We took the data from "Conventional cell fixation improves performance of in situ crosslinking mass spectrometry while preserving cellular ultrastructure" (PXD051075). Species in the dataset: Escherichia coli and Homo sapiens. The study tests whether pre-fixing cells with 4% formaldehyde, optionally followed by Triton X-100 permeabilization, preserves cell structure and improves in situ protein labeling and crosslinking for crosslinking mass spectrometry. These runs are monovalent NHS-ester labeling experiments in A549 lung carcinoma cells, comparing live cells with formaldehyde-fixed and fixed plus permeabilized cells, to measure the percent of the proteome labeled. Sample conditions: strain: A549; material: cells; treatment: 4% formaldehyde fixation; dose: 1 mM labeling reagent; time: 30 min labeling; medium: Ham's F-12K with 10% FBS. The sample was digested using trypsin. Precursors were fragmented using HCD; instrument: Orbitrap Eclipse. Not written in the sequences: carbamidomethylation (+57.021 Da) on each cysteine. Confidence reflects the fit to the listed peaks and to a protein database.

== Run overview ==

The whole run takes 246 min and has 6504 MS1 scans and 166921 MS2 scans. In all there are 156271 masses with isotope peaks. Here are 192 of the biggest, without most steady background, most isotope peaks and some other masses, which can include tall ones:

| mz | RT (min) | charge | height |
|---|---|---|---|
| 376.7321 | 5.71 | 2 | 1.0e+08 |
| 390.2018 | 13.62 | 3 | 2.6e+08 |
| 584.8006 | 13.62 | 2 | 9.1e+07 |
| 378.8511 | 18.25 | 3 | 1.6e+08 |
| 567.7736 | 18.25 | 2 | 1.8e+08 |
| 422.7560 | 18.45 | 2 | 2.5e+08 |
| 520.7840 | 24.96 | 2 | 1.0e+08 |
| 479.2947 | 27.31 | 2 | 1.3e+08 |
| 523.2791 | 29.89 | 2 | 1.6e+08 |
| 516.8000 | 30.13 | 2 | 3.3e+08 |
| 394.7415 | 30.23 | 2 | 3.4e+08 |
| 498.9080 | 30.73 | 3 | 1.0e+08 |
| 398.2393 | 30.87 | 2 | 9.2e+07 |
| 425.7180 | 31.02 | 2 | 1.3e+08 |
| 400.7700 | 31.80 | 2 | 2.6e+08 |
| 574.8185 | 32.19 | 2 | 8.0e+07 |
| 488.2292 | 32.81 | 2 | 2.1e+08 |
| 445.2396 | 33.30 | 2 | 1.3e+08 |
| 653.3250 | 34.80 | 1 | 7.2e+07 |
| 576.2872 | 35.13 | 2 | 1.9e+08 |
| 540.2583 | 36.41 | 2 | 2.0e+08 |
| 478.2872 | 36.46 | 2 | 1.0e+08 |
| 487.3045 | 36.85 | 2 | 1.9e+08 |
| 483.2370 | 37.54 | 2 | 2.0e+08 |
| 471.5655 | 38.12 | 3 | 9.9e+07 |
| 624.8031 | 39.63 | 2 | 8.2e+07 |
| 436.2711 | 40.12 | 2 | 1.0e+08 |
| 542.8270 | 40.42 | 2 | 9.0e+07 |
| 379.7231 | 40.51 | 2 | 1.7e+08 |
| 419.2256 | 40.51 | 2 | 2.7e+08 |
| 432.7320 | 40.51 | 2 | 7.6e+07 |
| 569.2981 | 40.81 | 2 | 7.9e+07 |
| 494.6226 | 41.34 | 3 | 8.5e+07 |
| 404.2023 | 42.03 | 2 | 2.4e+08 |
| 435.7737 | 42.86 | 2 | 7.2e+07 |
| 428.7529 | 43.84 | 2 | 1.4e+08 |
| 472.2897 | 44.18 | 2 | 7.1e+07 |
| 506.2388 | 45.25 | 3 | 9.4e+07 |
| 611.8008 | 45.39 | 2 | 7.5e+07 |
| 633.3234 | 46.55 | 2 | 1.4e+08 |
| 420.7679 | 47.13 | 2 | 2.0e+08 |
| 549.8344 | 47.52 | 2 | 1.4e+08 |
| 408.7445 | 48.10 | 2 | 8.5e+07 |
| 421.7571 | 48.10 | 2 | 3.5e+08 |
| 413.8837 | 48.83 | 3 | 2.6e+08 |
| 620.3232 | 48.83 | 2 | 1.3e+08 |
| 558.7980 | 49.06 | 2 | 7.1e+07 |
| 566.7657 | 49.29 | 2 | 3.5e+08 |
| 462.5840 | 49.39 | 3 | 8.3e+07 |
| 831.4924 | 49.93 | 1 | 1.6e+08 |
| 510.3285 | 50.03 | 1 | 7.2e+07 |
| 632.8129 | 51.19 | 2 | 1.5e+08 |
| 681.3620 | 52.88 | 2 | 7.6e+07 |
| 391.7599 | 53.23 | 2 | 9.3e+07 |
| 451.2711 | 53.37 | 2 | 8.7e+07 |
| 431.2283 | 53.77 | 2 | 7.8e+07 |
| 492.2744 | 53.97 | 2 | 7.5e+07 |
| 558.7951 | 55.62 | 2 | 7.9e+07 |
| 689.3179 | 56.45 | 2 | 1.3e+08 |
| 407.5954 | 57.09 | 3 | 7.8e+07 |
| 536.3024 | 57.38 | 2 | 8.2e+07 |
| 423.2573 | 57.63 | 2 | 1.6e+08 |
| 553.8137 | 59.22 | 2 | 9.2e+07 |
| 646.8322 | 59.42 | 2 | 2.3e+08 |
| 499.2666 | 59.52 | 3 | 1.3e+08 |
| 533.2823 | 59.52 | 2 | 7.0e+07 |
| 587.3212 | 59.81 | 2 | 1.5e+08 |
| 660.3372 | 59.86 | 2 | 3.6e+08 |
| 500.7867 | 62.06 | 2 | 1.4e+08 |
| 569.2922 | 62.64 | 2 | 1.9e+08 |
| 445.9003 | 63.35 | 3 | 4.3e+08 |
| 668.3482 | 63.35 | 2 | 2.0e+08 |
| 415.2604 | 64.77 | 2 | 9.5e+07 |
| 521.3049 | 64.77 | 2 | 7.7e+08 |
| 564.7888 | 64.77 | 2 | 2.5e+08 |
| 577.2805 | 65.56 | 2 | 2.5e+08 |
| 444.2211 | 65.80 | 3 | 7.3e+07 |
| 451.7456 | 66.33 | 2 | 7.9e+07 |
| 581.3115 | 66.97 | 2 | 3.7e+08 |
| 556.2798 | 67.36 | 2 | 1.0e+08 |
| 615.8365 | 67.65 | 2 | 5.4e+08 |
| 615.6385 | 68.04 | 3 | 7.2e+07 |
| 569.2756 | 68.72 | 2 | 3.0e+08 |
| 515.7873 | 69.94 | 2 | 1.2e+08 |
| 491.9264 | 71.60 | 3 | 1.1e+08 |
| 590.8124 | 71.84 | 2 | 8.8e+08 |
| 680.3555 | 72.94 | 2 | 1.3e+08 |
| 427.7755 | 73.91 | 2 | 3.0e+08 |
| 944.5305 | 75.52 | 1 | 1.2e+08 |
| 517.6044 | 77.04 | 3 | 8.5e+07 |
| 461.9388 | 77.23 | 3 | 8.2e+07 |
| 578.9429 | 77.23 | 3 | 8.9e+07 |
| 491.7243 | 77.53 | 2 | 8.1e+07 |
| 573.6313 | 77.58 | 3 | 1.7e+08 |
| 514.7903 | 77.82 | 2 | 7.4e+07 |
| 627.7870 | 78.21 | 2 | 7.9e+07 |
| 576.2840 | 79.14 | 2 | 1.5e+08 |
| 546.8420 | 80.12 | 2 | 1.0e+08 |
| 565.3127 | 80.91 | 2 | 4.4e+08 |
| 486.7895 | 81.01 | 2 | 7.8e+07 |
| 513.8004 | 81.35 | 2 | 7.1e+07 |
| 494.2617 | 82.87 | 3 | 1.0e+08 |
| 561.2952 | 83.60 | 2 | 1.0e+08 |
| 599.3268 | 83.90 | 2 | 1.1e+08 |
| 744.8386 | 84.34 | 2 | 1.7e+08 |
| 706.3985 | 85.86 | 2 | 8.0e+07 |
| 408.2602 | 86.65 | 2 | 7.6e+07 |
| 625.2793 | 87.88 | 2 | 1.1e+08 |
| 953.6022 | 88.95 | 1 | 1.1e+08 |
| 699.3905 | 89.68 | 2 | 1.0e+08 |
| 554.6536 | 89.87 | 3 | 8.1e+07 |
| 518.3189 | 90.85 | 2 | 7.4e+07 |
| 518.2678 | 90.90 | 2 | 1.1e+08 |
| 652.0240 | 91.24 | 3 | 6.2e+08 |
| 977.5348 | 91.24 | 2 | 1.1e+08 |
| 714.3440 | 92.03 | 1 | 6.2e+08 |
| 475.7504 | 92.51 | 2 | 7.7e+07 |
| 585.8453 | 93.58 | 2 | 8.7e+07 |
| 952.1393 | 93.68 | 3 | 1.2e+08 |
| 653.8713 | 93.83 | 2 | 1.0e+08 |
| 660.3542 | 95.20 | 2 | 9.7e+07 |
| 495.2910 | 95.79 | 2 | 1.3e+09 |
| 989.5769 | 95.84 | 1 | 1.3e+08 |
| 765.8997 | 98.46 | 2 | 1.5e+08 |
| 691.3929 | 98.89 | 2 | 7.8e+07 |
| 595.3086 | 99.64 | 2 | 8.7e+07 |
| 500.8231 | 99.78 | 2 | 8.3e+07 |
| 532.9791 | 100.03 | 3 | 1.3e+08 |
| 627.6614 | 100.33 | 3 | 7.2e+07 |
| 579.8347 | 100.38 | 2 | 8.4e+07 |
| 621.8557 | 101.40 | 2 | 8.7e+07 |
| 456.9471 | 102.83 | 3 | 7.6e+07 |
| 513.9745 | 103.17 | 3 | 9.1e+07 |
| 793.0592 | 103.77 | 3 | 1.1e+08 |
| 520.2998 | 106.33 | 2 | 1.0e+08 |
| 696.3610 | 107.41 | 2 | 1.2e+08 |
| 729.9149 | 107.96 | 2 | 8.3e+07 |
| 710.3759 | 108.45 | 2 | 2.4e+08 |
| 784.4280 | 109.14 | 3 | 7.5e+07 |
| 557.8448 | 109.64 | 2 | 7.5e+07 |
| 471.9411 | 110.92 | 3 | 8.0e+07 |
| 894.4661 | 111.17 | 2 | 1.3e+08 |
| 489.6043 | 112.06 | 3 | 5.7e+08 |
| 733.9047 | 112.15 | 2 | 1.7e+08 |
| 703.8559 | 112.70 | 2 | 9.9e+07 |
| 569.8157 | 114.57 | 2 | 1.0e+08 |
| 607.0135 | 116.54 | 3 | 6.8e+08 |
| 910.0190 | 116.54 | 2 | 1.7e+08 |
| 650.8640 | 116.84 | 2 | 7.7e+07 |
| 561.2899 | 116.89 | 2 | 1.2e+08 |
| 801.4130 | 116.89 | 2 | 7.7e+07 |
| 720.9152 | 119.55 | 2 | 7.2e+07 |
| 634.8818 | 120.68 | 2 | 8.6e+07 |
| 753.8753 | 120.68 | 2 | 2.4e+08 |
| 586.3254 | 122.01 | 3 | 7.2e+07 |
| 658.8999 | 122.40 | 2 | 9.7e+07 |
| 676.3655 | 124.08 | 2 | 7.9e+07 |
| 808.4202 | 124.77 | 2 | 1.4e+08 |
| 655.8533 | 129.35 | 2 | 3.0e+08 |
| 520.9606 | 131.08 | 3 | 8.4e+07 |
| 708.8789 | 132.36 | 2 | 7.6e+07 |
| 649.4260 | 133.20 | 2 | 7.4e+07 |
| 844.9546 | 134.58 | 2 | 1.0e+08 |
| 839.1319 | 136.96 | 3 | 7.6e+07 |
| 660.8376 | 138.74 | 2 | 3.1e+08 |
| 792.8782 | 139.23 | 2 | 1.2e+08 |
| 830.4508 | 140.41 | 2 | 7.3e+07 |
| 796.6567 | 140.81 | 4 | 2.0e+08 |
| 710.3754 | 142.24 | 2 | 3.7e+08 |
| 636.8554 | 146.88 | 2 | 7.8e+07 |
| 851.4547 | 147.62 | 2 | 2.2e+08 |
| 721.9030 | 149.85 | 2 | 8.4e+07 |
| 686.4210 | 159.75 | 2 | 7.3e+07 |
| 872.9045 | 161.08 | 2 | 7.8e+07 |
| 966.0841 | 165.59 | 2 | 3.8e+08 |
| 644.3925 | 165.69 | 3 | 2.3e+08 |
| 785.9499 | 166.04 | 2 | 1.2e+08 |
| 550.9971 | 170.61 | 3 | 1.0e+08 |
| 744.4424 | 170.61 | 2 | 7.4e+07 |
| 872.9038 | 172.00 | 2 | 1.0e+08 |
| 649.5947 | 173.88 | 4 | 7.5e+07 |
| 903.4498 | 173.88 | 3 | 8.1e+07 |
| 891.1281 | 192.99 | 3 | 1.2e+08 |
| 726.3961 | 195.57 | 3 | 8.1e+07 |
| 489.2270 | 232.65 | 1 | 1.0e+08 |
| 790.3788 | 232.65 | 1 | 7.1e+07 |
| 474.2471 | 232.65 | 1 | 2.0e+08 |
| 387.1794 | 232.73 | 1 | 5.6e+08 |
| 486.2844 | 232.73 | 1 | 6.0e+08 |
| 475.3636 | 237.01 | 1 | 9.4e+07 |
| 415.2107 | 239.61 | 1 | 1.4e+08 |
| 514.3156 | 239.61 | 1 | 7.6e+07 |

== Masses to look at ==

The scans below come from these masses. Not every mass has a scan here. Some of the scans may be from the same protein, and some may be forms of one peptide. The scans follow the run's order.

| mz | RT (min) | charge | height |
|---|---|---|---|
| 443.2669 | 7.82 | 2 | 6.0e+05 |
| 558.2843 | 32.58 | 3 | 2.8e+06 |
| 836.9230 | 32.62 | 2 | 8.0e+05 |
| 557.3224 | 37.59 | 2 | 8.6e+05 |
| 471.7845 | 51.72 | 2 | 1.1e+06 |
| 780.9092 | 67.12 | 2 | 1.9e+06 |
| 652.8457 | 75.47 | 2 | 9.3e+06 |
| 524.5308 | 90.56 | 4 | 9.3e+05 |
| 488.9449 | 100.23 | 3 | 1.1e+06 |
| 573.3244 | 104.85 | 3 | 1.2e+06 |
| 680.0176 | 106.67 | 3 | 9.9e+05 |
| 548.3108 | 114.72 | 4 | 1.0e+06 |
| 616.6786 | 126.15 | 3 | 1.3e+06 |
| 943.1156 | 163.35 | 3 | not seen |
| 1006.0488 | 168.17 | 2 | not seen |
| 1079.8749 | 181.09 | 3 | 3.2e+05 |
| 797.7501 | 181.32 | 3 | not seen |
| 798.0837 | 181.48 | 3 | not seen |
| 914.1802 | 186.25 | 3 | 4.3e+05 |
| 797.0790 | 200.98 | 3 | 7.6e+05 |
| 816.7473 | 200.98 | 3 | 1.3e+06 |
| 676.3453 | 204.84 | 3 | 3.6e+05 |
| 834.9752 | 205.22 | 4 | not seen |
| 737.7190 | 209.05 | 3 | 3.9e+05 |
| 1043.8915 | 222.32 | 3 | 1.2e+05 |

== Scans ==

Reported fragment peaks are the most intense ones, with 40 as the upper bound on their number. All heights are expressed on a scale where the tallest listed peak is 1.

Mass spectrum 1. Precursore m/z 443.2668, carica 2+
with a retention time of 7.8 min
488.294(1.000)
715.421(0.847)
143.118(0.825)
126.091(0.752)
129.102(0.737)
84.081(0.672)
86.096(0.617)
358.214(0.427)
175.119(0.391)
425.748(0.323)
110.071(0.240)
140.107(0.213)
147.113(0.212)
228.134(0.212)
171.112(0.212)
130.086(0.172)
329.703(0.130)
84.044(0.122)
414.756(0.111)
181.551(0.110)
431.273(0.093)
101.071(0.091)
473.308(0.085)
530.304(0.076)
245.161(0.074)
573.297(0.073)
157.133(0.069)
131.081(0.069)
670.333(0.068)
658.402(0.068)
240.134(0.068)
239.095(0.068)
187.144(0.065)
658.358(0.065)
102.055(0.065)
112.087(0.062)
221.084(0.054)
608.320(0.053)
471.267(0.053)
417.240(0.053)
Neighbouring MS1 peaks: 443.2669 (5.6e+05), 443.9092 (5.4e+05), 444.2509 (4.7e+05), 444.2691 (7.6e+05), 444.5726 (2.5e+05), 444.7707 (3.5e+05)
Putative IDs:
* GLGVQAGRK 0.98
Assignments:
* 84.044 = immonium Q-17
* 84.081 = immonium K-17
* 86.096 = immonium L/I
* 101.071 = immonium Q
* 112.087 = immonium R-17
* 129.102 = y1-18
* 130.086 = y1-17
* 143.118 = a2
* 147.113 = y1
* 171.112 = b2
* 228.134 = b3
* 329.703 = y6(2+)
* 358.214 = y7(2+)
* 414.756 = y8(2+)
* 431.273 = y4
* 658.402 = y6
* 715.421 = y7

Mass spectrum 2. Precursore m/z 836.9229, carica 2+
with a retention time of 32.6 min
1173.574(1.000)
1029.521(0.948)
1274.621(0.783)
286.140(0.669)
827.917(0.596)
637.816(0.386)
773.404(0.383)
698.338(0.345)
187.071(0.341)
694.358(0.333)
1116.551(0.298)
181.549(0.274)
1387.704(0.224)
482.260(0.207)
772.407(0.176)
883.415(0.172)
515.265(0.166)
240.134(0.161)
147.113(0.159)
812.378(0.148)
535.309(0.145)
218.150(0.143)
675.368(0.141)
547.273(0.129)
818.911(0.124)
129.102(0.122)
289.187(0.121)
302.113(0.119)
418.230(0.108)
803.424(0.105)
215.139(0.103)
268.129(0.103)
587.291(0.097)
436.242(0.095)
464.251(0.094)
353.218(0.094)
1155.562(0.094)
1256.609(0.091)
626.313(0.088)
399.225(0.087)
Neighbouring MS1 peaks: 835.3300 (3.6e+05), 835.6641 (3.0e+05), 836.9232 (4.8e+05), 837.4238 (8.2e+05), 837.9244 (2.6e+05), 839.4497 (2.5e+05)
Putative IDs:
* EGVLTGSPEQKEEAAK 0.99
Assignments:
* 129.102 = y1-18
* 147.113 = y1
* 187.071 = b2
* 215.139 = internal LT
* 218.150 = y2
* 268.129 = b3-18
* 286.140 = b3
* 289.187 = y3
* 399.225 = b4
* 418.230 = y4
* 482.260 = b5-18
* 515.265 = y9(2+)
* 547.273 = y5
* 587.291 = y11(2+)
* 626.313 = b7-18
* 637.816 = y12(2+)
* 675.368 = y6
* 694.358 = y13(2+)
* 772.407 = y15(2+)
* 803.424 = y7
* 827.917 = precursor-18(2+)
* 1029.521 = y9
* 1116.551 = y10
* 1155.562 = y11-18
* 1173.574 = y11
* 1256.609 = y12-18
* 1274.621 = y12
* 1387.704 = y13

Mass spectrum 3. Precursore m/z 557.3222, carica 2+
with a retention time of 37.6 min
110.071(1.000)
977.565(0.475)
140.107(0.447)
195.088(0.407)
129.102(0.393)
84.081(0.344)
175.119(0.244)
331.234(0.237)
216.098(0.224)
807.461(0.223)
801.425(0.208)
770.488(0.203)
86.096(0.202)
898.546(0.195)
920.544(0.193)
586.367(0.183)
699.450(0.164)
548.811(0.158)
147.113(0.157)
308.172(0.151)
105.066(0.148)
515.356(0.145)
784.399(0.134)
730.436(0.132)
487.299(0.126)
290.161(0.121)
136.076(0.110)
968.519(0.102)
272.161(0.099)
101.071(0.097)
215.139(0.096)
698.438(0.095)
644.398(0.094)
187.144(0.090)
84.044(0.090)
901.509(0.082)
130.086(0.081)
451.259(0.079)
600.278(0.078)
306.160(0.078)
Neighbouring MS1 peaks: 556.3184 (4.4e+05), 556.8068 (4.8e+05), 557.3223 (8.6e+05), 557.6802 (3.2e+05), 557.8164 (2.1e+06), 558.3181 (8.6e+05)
Putative IDs:
* SQQALVQK[+56.0262]R 0.90
Assignments:
* 84.044 = immonium Q-17
* 86.096 = immonium L/I
* 101.071 = immonium Q
* 175.119 = y1
* 216.098 = b2
* 487.299 = y3
* 548.811 = precursor-17(2+)
* 586.367 = y4
* 699.450 = y5
* 770.488 = y6
* 898.546 = y7

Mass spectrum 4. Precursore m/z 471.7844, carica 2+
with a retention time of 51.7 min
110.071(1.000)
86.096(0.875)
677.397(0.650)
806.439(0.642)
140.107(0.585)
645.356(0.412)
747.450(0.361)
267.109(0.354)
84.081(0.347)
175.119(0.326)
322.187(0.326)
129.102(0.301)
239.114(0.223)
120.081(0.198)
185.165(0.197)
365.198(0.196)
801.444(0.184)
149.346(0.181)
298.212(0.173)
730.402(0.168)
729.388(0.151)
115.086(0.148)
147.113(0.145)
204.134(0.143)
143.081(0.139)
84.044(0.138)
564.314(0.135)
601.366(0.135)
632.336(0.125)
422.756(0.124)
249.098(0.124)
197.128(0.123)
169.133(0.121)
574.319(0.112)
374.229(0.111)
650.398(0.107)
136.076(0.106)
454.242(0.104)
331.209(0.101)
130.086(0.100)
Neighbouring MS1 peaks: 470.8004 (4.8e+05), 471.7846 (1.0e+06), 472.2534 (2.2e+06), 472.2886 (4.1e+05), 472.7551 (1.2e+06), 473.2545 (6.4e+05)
Putative IDs:
* LK[+56.0262]AADALGK 0.75
* anything else 0.25
Assignments:
* 84.081 = immonium K-17
* 86.096 = immonium L/I
* 129.102 = y1-18
* 130.086 = y1-17
* 147.113 = y1
* 204.134 = y2
* 298.212 = b2
* 574.319 = y6
* 645.356 = y7

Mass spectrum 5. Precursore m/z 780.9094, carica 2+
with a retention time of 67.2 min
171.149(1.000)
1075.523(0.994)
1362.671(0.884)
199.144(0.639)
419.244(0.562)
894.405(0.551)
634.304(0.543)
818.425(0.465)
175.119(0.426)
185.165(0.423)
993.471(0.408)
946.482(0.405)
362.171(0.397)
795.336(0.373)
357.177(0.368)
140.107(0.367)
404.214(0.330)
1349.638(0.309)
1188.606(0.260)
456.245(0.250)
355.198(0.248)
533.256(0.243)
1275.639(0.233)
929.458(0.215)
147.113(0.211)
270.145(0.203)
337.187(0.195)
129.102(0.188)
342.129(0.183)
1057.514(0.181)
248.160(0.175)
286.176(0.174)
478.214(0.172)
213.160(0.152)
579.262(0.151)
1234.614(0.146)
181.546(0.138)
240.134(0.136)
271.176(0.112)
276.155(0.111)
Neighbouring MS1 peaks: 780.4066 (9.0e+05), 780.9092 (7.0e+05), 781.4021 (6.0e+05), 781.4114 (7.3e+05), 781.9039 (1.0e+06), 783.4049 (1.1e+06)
Putative IDs:
* VVSSIEQK[+56.0262]TEGAEK 0.90
Assignments:
* 129.102 = y1-18
* 147.113 = y1
* 171.149 = a2
* 199.144 = b2
* 276.155 = y2
* 286.176 = b3
* 355.198 = b4-18
* 404.214 = y4
* 533.256 = y5
* 634.304 = y6
* 818.425 = y7
* 929.458 = y8-17
* 946.482 = y8
* 1057.514 = y9-18
* 1075.523 = y9
* 1188.606 = y10
* 1275.639 = y11
* 1362.671 = y12

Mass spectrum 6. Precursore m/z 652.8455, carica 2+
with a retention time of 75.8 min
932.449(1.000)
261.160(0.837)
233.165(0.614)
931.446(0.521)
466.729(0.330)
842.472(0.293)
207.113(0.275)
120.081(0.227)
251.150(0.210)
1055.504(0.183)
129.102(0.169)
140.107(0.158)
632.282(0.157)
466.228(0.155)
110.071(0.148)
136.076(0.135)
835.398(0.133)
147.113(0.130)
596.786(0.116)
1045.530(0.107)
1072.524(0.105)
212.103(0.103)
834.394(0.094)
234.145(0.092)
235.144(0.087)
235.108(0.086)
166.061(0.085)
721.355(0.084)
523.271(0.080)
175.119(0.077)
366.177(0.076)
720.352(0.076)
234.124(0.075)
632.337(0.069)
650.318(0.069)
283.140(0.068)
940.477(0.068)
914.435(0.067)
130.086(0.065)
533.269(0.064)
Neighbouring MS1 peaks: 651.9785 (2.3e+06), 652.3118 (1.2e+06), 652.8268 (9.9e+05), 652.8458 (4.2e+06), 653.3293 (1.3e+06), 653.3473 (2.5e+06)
Putative IDs:
* FLIPNASQAESK 0.99
Assignments:
* 120.081 = immonium F
* 129.102 = y1-18
* 130.086 = y1-17
* 147.113 = y1
* 212.103 = internal PN
* 233.165 = a2
* 234.145 = y2
* 261.160 = b2
* 283.140 = internal PNA
* 466.228 = y9(2+)
* 632.282 = y6-17
* 720.352 = y7
* 834.394 = y8
* 931.446 = y9

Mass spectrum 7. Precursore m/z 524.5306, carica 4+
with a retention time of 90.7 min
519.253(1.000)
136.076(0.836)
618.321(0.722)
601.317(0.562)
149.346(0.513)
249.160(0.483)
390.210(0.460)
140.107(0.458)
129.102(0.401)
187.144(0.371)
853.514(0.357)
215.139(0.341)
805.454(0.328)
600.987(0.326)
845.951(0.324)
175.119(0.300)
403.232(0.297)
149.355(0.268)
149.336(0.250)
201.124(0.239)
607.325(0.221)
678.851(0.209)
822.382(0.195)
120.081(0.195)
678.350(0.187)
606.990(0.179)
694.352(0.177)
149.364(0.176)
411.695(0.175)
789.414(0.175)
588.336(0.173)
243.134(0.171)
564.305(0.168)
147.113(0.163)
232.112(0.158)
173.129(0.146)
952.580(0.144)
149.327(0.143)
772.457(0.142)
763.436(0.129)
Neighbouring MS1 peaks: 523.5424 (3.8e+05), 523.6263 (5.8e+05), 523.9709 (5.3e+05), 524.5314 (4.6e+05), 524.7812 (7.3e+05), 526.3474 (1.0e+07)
Putative IDs: no peptide assigned

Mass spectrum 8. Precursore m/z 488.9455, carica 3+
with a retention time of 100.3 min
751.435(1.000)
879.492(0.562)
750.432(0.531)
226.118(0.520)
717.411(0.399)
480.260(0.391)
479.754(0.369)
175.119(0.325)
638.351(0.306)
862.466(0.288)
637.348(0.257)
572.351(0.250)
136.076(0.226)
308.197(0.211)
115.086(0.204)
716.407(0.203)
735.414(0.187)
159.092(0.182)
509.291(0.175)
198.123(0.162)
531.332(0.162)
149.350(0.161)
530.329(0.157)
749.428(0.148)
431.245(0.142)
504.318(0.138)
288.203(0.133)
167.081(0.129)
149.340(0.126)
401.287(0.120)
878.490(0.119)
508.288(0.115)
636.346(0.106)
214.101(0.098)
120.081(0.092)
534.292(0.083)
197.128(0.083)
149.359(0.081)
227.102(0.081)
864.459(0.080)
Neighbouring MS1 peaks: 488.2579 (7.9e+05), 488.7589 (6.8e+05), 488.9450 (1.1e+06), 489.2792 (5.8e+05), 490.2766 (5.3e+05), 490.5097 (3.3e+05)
Putative IDs:
* PVPPLPEYGGK[+56.0262]VR 0.90
Assignments:
* 136.076 = immonium Y
* 175.119 = y1
* 197.128 = b2
* 504.318 = b5
* 572.351 = y5
* 637.348 = b12-17(2+)
* 735.414 = y6
* 864.459 = y7

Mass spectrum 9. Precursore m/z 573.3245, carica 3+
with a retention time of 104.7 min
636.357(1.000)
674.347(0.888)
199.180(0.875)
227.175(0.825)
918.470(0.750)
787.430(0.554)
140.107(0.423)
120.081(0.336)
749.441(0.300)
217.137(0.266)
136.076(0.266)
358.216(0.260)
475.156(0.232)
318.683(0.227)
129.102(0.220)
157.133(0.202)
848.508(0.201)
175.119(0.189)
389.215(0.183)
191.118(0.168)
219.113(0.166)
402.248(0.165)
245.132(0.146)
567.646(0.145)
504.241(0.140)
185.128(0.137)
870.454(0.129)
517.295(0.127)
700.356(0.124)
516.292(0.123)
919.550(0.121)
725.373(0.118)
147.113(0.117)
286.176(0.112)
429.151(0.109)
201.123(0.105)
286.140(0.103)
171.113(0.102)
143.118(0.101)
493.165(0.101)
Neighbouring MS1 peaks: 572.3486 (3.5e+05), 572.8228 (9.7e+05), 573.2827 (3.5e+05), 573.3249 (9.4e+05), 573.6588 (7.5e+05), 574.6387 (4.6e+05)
Putative IDs:
* TK[+56.0262]DGLEVAVLPHNIR 0.75
* anything else 0.25
Assignments:
* 175.119 = y1
* 286.140 = internal DGL
* 286.176 = b2
* 318.683 = y5(2+)
* 402.248 = y3
* 567.646 = precursor-17(3+)
* 636.357 = y5
* 700.356 = b6
* 749.441 = y6
* 848.508 = y7
* 870.454 = b8
* 919.550 = y8

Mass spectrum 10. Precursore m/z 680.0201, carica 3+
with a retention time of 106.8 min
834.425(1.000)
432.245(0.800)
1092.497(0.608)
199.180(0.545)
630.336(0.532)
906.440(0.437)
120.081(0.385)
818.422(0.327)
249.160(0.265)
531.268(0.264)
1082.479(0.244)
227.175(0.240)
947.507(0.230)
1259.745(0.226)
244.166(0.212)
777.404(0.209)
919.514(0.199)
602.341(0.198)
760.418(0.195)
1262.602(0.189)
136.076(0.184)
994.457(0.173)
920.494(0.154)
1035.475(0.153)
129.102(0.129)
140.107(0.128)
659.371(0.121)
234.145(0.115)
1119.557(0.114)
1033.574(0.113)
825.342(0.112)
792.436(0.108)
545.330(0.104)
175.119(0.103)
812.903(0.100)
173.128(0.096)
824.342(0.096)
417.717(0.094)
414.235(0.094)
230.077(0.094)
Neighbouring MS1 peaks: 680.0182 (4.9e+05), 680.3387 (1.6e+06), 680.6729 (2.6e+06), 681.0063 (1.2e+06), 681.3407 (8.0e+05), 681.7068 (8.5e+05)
Putative IDs:
* LIGNESK[+56.0262]GEHVPGFCLPK 0.35
* anything else 0.65
Assignments:
* 120.081 = immonium F
* 129.102 = y1-18
* 199.180 = a2
* 227.175 = b2
* 244.166 = y2
* 818.422 = y7
* 906.440 = y16(2+)

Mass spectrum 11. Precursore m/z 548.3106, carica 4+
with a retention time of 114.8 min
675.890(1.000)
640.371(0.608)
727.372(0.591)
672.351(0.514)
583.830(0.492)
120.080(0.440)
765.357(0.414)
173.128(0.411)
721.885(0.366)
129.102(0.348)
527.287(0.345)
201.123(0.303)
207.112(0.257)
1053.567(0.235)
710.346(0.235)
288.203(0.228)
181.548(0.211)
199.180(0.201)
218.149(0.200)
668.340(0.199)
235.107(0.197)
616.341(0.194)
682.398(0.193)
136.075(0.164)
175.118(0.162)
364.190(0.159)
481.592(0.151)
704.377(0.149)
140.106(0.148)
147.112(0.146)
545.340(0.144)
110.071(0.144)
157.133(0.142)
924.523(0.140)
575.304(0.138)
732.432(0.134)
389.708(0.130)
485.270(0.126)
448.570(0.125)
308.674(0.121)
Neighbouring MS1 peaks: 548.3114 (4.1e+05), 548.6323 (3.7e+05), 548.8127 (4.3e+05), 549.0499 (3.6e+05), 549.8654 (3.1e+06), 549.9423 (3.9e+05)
Putative IDs:
* KLDAGNQLALIEELHKEIR 0.99
Assignments:
* 110.071 = immonium H
* 175.118 = y1
* 288.203 = y2
* 364.190 = b7(2+)
* 485.270 = b5
* 527.287 = y8(2+)
* 545.340 = y4
* 583.830 = y9(2+)
* 640.371 = y10(2+)
* 675.890 = y11(2+)
* 682.398 = y5
* 710.346 = b7-17
* 727.372 = b7
* 732.432 = y12(2+)
* 924.523 = y7
* 1053.567 = y8

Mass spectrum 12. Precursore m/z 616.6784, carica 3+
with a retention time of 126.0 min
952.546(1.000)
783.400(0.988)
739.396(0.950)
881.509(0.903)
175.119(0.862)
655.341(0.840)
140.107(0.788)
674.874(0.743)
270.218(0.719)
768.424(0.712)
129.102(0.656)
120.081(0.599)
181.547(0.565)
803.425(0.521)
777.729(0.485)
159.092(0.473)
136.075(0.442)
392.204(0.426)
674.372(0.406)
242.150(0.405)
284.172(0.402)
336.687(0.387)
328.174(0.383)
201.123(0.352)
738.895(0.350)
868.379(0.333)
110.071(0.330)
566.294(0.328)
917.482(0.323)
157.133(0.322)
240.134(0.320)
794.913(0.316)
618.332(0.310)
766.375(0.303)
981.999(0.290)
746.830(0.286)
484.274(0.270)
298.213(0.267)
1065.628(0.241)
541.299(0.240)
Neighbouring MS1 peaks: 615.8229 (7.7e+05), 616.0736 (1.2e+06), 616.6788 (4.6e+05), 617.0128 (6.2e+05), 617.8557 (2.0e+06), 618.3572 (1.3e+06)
Putative IDs:
* K[+56.0262]LDAGNQLALIEELHK 0.50
* [+56.0262]-KLDAGNQLALIEELHK 0.20
* anything else 0.30
Localization is not certain.
Assignments (best match):
* 110.071 = immonium H
* 129.102 = y1-18
* 157.133 = a1
* 242.150 = internal QL
* 270.218 = a2
* 284.172 = y2
* 298.213 = b2
* 328.174 = b6(2+)
* 392.204 = b7(2+)
* 484.274 = b4
* 541.299 = b5
* 655.341 = b6
* 674.372 = y12-17(2+)
* 766.375 = b7-17
* 768.424 = y6
* 783.400 = b7
* 881.509 = y7
* 952.546 = y8
* 1065.628 = y9

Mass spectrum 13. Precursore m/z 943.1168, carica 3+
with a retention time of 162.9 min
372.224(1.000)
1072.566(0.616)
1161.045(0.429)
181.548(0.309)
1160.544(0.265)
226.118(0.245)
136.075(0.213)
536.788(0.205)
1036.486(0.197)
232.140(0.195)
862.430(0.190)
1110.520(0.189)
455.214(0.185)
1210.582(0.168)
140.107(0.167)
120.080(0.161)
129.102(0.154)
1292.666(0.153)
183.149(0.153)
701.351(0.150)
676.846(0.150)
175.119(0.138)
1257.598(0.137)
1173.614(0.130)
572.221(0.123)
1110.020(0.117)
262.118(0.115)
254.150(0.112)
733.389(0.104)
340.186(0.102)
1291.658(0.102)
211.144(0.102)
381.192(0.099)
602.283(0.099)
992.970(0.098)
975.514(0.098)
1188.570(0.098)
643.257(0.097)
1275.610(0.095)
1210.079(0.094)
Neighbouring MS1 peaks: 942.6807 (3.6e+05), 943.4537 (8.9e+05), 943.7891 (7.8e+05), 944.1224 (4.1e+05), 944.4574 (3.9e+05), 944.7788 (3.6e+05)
Putative IDs:
* IGTVSIFHMSDSYSETPLEDFVPQK 0.90
Assignments:
* 120.080 = immonium F
* 129.102 = y1-18
* 136.075 = immonium Y
* 183.149 = internal PL-28
* 211.144 = internal PL
* 226.118 = internal PQ
* 254.150 = b3-18
* 340.186 = internal PLE
* 372.224 = y3
* 455.214 = internal PLED
* 536.788 = y9(2+)
* 602.283 = internal PLEDF
* 701.351 = internal PLEDFV
* 733.389 = y6
* 862.430 = y7
* 975.514 = y8
* 1072.566 = y9
* 1173.614 = y10
* 1188.570 = b11
* 1257.598 = b12-18
* 1275.610 = b12

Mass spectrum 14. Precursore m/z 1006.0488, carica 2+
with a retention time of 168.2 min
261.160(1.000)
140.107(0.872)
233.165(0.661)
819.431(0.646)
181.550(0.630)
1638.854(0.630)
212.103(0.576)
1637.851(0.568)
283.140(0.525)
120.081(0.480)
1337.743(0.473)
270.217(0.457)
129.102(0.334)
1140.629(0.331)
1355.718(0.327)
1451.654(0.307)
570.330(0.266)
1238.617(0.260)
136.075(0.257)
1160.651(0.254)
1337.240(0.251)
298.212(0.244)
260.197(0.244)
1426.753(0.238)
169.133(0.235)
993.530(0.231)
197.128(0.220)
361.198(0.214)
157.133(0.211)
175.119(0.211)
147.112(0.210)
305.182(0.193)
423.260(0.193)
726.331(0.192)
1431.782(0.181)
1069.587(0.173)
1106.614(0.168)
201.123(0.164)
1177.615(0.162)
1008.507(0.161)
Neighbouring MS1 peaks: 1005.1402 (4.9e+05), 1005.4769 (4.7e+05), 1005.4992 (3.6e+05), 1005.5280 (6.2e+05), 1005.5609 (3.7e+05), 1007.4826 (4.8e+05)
Relative to scan 6, the neutral mass is about 706.41 Da heavier. Shared peaks include scan 6's b2 and y1. Shifted by that mass, divided by the ion's charge: scan 6's y7 to 1426.753 (y12 here), y9 to 1637.851 (y14 here), y9(2+) to 819.431 (y14(2+) here).
Putative IDs:
* FLIPNASQAESK[+56.0262]VFYLK 0.85
* anything else 0.15
Assignments:
* 120.081 = immonium F
* 129.102 = y1-18
* 136.075 = immonium Y
* 147.112 = y1
* 212.103 = internal PN
* 233.165 = a2
* 260.197 = y2
* 261.160 = b2
* 283.140 = internal PNA
* 423.260 = y3
* 570.330 = y4
* 819.431 = y14(2+)
* 1069.587 = y8
* 1140.629 = y9
* 1355.718 = y11
* 1426.753 = y12
* 1637.851 = y14
* 1638.854 = y14 13C

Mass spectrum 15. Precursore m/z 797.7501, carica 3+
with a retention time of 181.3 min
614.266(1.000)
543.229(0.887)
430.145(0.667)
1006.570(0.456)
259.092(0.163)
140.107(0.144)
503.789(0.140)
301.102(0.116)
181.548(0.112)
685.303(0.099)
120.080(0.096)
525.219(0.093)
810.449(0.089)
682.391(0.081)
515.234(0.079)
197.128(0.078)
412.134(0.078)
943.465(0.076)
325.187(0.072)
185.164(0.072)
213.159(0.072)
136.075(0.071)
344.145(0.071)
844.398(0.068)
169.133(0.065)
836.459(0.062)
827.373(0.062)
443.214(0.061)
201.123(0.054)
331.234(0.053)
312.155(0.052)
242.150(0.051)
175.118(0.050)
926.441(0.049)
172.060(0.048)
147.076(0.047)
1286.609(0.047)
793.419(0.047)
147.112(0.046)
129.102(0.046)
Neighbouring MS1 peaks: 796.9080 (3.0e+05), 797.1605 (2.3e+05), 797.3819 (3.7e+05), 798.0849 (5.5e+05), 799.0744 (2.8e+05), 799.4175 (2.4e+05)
Putative IDs:
* LSCQNLGAVLDDVPVQGFFK[+56.0262]K 0.40
* anything else 0.60
Assignments:
* 120.080 = immonium F
* 129.102 = y1-18
* 147.112 = y1
* 201.123 = b2
* 242.150 = internal LGA
* 312.155 = internal DVP
* 325.187 = internal PVQ
* 331.234 = y2
* 344.145 = internal LDD
* 443.214 = internal VLDD
* 503.789 = y8(2+)
* 682.391 = y5
* 793.419 = y6-17
* 810.449 = y6
* 827.373 = b8-17
* 844.398 = b8
* 926.441 = b9-17
* 943.465 = b9
* 1006.570 = y8
* 1286.609 = b12

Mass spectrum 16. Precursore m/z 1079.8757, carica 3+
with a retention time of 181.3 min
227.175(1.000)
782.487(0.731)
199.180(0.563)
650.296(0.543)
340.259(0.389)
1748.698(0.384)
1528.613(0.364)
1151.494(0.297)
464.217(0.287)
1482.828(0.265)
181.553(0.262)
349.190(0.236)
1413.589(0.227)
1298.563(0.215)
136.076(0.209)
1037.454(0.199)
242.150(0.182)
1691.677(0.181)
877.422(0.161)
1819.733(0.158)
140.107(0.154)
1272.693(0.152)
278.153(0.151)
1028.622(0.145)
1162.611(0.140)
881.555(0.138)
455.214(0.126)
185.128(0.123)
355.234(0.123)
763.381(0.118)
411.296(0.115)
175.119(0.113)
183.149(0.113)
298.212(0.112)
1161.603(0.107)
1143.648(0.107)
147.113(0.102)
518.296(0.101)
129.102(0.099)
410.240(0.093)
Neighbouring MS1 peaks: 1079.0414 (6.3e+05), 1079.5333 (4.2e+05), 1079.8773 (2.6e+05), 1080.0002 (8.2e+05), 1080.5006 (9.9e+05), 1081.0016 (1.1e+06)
Putative IDs:
* IGTVSIFHMSDSYSETPLEDFVPQK[+56.0262]VVR 0.35
* anything else 0.65
Assignments:
* 136.076 = immonium Y
* 175.119 = y1
* 410.240 = internal PQK[+56.0262]
* 455.214 = internal PLED
* 782.487 = y6
* 881.555 = y7
* 1028.622 = y8
* 1143.648 = y9
* 1272.693 = y10
* 1482.828 = y12

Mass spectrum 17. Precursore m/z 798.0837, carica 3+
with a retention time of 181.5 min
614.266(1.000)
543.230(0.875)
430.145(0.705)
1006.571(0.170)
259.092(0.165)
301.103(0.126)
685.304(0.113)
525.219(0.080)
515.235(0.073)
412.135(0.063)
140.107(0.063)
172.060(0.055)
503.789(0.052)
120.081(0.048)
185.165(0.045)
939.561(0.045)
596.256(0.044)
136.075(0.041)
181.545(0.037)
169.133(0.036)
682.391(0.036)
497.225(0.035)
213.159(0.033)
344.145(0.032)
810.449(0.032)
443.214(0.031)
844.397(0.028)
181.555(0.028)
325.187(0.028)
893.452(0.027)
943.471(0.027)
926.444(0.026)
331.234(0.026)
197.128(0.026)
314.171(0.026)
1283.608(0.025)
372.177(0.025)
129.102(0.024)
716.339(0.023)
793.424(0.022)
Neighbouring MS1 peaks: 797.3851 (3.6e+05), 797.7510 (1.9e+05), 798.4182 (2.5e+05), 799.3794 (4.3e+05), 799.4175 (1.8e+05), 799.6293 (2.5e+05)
Putative IDs:
* LSCQNLGAVLDDVPVQGFFK[+56.0262]K selected as M+1 0.25
* LSCQNLGAVLDDVPVQGFFKK[+56.0262] selected as M+1 0.15
* anything else 0.60
Localization is not certain.
Assignments (best match):
* 120.081 = immonium F
* 129.102 = y1-18
* 331.234 = y2
* 503.789 = y8(2+)
* 682.391 = y5
* 716.339 = b6
* 793.424 = y6-17
* 810.449 = y6
* 844.397 = b8
* 926.444 = b9-17
* 943.471 = b9
* 1006.571 = y8

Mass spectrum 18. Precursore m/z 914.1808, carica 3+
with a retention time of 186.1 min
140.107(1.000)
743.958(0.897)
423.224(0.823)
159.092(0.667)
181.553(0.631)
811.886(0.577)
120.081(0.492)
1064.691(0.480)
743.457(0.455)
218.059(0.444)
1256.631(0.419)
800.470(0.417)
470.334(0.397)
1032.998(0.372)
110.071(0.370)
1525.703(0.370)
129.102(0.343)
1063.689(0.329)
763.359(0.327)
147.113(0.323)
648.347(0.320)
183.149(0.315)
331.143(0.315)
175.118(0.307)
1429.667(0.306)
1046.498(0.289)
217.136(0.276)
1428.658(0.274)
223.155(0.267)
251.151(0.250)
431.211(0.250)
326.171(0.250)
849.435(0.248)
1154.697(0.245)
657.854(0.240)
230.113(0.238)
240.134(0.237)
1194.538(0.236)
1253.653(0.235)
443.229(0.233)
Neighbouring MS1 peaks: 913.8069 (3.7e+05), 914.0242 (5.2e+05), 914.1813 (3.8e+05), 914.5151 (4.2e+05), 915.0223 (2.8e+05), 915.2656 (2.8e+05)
Putative IDs:
* MIWWANKDPLPPLDPQAIK[+56.0262]PILK 0.35
* anything else 0.65
Assignments:
* 129.102 = y1-18
* 147.113 = y1
* 159.092 = immonium W
* 217.136 = a2
* 431.211 = b3
* 470.334 = y4
* 743.457 = y13(2+)
* 1063.689 = y9

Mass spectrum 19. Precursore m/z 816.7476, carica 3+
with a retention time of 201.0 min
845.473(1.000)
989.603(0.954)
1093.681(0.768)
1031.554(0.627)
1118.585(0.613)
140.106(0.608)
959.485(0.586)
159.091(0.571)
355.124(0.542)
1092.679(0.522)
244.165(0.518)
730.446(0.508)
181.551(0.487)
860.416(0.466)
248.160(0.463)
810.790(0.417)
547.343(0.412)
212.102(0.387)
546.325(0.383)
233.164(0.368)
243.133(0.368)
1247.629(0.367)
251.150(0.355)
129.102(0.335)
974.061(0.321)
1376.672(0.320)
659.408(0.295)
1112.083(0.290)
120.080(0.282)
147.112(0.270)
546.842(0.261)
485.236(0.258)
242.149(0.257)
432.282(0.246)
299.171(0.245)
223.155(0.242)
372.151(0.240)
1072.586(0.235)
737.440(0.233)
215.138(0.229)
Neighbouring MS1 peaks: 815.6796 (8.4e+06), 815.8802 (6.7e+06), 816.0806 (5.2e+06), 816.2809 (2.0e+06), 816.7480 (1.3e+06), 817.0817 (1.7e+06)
Putative IDs:
* LFNDSSPVVLEESWDALNAITK 0.99
Assignments:
* 120.080 = immonium F
* 129.102 = y1-18
* 147.112 = y1
* 159.091 = immonium W
* 215.138 = internal IT
* 233.164 = a2
* 243.133 = internal LE
* 248.160 = y2
* 299.171 = internal ALN
* 432.282 = y4
* 546.325 = y5
* 659.408 = y6
* 730.446 = y7
* 845.473 = y8
* 860.416 = b8
* 959.485 = b9
* 1031.554 = y9
* 1118.585 = y10
* 1247.629 = y11
* 1376.672 = y12

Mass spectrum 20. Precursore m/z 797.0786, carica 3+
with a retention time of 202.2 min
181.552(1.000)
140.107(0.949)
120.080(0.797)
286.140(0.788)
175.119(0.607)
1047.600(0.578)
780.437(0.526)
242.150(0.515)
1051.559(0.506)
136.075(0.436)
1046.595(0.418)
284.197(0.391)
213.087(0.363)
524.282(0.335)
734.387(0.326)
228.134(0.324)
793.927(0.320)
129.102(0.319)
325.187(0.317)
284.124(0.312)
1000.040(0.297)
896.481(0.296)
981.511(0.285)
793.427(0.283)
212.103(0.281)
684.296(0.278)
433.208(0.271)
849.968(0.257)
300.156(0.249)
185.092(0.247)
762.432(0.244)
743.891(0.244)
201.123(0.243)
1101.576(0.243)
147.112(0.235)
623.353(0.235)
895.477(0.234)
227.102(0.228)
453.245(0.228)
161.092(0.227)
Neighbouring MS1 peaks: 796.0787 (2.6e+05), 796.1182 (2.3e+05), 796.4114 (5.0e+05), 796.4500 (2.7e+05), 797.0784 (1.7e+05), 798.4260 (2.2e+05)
Putative IDs: none found

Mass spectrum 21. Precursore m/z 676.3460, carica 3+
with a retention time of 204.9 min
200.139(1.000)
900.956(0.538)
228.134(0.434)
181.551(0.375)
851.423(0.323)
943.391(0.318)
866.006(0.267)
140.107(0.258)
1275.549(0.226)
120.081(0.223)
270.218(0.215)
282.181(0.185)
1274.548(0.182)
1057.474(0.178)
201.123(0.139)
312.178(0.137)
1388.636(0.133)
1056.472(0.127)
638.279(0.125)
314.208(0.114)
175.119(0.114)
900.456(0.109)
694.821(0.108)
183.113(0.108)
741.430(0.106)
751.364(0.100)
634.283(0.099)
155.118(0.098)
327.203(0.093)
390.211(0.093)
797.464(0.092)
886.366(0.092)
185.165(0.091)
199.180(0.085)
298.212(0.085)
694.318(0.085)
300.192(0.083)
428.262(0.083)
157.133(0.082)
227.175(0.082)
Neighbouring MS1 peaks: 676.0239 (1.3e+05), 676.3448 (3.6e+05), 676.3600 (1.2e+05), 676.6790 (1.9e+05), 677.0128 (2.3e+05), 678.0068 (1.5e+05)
Putative IDs:
* NIVSLLLSMLGHDEDNTR 0.99
Assignments:
* 175.119 = y1
* 200.139 = a2
* 228.134 = b2
* 282.181 = internal IVS-18
* 300.192 = internal IVS
* 314.208 = internal SLL
* 327.203 = b3
* 390.211 = y3
* 634.283 = y5
* 694.318 = y12(2+)
* 694.821 = y12(2+) 13C
* 886.366 = y7
* 900.456 = y16(2+)
* 943.391 = y8
* 1056.472 = y9
* 1274.548 = y11
* 1275.549 = y11 13C

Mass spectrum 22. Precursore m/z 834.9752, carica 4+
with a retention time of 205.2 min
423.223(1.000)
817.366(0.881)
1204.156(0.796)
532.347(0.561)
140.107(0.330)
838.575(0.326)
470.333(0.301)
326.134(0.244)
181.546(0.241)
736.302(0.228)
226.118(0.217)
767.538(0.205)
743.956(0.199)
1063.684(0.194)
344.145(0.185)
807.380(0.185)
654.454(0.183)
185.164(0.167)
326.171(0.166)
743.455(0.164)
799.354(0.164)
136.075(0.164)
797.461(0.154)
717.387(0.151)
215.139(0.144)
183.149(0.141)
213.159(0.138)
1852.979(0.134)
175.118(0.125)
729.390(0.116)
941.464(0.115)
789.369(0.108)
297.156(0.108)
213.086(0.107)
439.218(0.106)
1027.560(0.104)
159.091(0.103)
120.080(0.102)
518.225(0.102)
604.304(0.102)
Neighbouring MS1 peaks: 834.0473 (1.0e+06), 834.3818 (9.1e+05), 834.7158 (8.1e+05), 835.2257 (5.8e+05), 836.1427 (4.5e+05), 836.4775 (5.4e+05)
Putative IDs:
* LVAEK[+56.0262]MIWWANKDPLPPLDPQAIK[+56.0262]PILK 0.35
* anything else 0.65
Assignments:
* 159.091 = immonium W
* 185.164 = a2
* 213.159 = b2
* 297.156 = internal PQA
* 326.171 = internal DPL
* 423.223 = internal DPLP
* 470.333 = y4
* 532.347 = y9(2+)
* 654.454 = y5
* 743.455 = y13(2+)
* 743.956 = y13(2+) 13C
* 767.538 = y6
* 838.575 = y7
* 1027.560 = b8
* 1063.684 = y9

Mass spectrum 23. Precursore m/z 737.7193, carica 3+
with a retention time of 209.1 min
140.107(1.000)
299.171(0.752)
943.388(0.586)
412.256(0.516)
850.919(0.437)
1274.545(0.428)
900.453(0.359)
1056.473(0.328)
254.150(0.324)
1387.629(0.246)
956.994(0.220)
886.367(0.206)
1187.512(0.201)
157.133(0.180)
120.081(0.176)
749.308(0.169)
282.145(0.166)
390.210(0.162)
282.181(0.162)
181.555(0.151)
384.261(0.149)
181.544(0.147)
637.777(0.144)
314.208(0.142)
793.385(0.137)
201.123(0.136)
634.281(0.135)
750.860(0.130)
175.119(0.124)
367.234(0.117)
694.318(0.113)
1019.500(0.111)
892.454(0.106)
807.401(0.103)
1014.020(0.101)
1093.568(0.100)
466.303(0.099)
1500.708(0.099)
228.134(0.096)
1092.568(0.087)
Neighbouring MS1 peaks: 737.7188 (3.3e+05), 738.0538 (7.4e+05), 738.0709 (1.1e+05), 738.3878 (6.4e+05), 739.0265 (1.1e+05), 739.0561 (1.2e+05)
Relative to scan 21, this peptide measures about 184.12 Da heavier. Recurring here: scan 21's y3, y5, y7, y8, y9, y11, y12(2+) and y16(2+). Shifted by that mass: that scan's b2 to 412.256 (b3 here).
Putative IDs:
* K[+56.0262]NIVSLLLSMLGHDEDNTR 0.90
Assignments:
* 157.133 = a1
* 175.119 = y1
* 201.123 = internal SL
* 228.134 = internal NI
* 282.145 = b2-17
* 299.171 = b2
* 314.208 = internal SLL
* 384.261 = a3
* 390.210 = y3
* 412.256 = b3
* 634.281 = y5
* 637.777 = y11(2+)
* 694.318 = y12(2+)
* 749.308 = y6
* 750.860 = y13(2+)
* 807.401 = y14(2+)
* 850.919 = y15(2+)
* 886.367 = y7
* 900.453 = y16(2+)
* 943.388 = y8
* 956.994 = y17(2+)
* 1014.020 = y18(2+)
* 1056.473 = y9
* 1187.512 = y10
* 1274.545 = y11
* 1387.629 = y12
* 1500.708 = y13

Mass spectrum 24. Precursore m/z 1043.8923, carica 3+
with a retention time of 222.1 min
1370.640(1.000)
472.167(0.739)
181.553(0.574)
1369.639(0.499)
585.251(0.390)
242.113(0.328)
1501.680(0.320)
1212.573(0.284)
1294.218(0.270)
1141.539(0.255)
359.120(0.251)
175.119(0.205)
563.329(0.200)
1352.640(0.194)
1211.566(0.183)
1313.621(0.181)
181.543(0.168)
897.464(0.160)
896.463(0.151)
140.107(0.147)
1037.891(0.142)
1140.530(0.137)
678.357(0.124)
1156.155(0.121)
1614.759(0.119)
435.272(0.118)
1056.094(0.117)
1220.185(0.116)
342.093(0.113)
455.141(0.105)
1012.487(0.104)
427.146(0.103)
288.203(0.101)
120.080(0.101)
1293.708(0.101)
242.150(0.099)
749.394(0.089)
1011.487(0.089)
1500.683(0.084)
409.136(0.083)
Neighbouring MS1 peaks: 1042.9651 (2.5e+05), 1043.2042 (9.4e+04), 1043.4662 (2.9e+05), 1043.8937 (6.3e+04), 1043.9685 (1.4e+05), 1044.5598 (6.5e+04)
Putative IDs:
* QGEEVFQSLSK[+56.0262]ILDVASLEVLNEVNRR selected as M+1 0.40
* anything else 0.60
Assignments:
* 120.080 = immonium F
* 175.119 = y1
* 427.146 = b4-17
* 749.394 = b13-18(2+)
* 1037.891 = precursor-17(3+)
* 1056.094 = y18(2+)
* 1156.155 = y20(2+)
* 1220.185 = y21(2+)
* 1293.708 = y22(2+)
* 1294.218 = y22(2+) 13C

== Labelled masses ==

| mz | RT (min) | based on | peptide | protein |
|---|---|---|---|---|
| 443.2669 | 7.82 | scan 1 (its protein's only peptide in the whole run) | GLGVQAGRK | MAGEE1 (rests on one peptide) |
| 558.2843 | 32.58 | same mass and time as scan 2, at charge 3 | EGVLTGSPEQKEEAAK | GCN1 |
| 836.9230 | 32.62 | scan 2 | EGVLTGSPEQKEEAAK | GCN1 |
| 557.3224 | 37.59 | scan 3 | SQQALVQK[+56.0262]R | ATP5PB |
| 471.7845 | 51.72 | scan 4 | LK[+56.0262]AADALGK (uncertain) | GCN1, if the peptide is right |
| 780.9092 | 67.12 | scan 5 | VVSSIEQK[+56.0262]TEGAEK | YWHAZ |
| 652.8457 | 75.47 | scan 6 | FLIPNASQAESK | YWHAZ |
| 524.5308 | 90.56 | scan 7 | unknown | - |
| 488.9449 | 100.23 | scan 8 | PVPPLPEYGGK[+56.0262]VR | ATP5PB |
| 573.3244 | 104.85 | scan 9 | TK[+56.0262]DGLEVAVLPHNIR (uncertain) | PDCD11, if the peptide is right |
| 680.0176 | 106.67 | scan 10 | LIGNESK[+56.0262]GEHVPGFCLPK (only a guess) | GCN1, if the peptide is right |
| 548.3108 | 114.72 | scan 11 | KLDAGNQLALIEELHKEIR | GCN1 |
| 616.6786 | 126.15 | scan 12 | K[+56.0262]LDAGNQLALIEELHK (only a guess) | GCN1, if the peptide is right |
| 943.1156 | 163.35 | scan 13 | IGTVSIFHMSDSYSETPLEDFVPQK | PDCD11 |
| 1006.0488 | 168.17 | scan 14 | FLIPNASQAESK[+56.0262]VFYLK | YWHAZ |
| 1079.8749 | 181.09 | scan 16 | IGTVSIFHMSDSYSETPLEDFVPQK[+56.0262]VVR (only a guess) | PDCD11, if the peptide is right |
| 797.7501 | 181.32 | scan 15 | LSCQNLGAVLDDVPVQGFFK[+56.0262]K (only a guess) | PDCD11, if the peptide is right |
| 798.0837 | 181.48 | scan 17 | LSCQNLGAVLDDVPVQGFFK[+56.0262]K selected as M+1 (only a guess) | PDCD11, if the peptide is right |
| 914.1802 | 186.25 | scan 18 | MIWWANKDPLPPLDPQAIK[+56.0262]PILK (only a guess) | GCN1, if the peptide is right |
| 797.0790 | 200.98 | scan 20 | unknown | - |
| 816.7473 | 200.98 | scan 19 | LFNDSSPVVLEESWDALNAITK | GCN1 |
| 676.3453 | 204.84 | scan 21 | NIVSLLLSMLGHDEDNTR | GCN1 |
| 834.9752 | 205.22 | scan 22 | LVAEK[+56.0262]MIWWANKDPLPPLDPQAIK[+56.0262]PILK (only a guess) | GCN1, if the peptide is right |
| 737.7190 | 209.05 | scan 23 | K[+56.0262]NIVSLLLSMLGHDEDNTR | GCN1 |
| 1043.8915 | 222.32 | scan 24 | QGEEVFQSLSK[+56.0262]ILDVASLEVLNEVNRR selected as M+1 (only a guess) | GCN1, if the peptide is right |

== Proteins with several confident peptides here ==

- Scans 2, 11, 19, 21 and 23: 5 peptides of Stalled ribosome sensor GCN1 (GCN1, Q92616). These scans cover residues 2200-2240, 2270-2285 and 2425-2443 of its 2671 residues. Scans 4, 10, 12, 18, 22 and 24 may belong here too.
- Scans 3 and 8: 2 peptides of ATP synthase peripheral stalk subunit b, mitochondrial (ATP5PB, P24539). These scans cover residues 43-55 and 155-163 of its 256 residues.
- Scans 5, 6 and 14: 3 peptides of 14-3-3 protein zeta/delta (YWHAZ, P63104). These scans cover residues 61-74 and 104-120 of its 245 residues.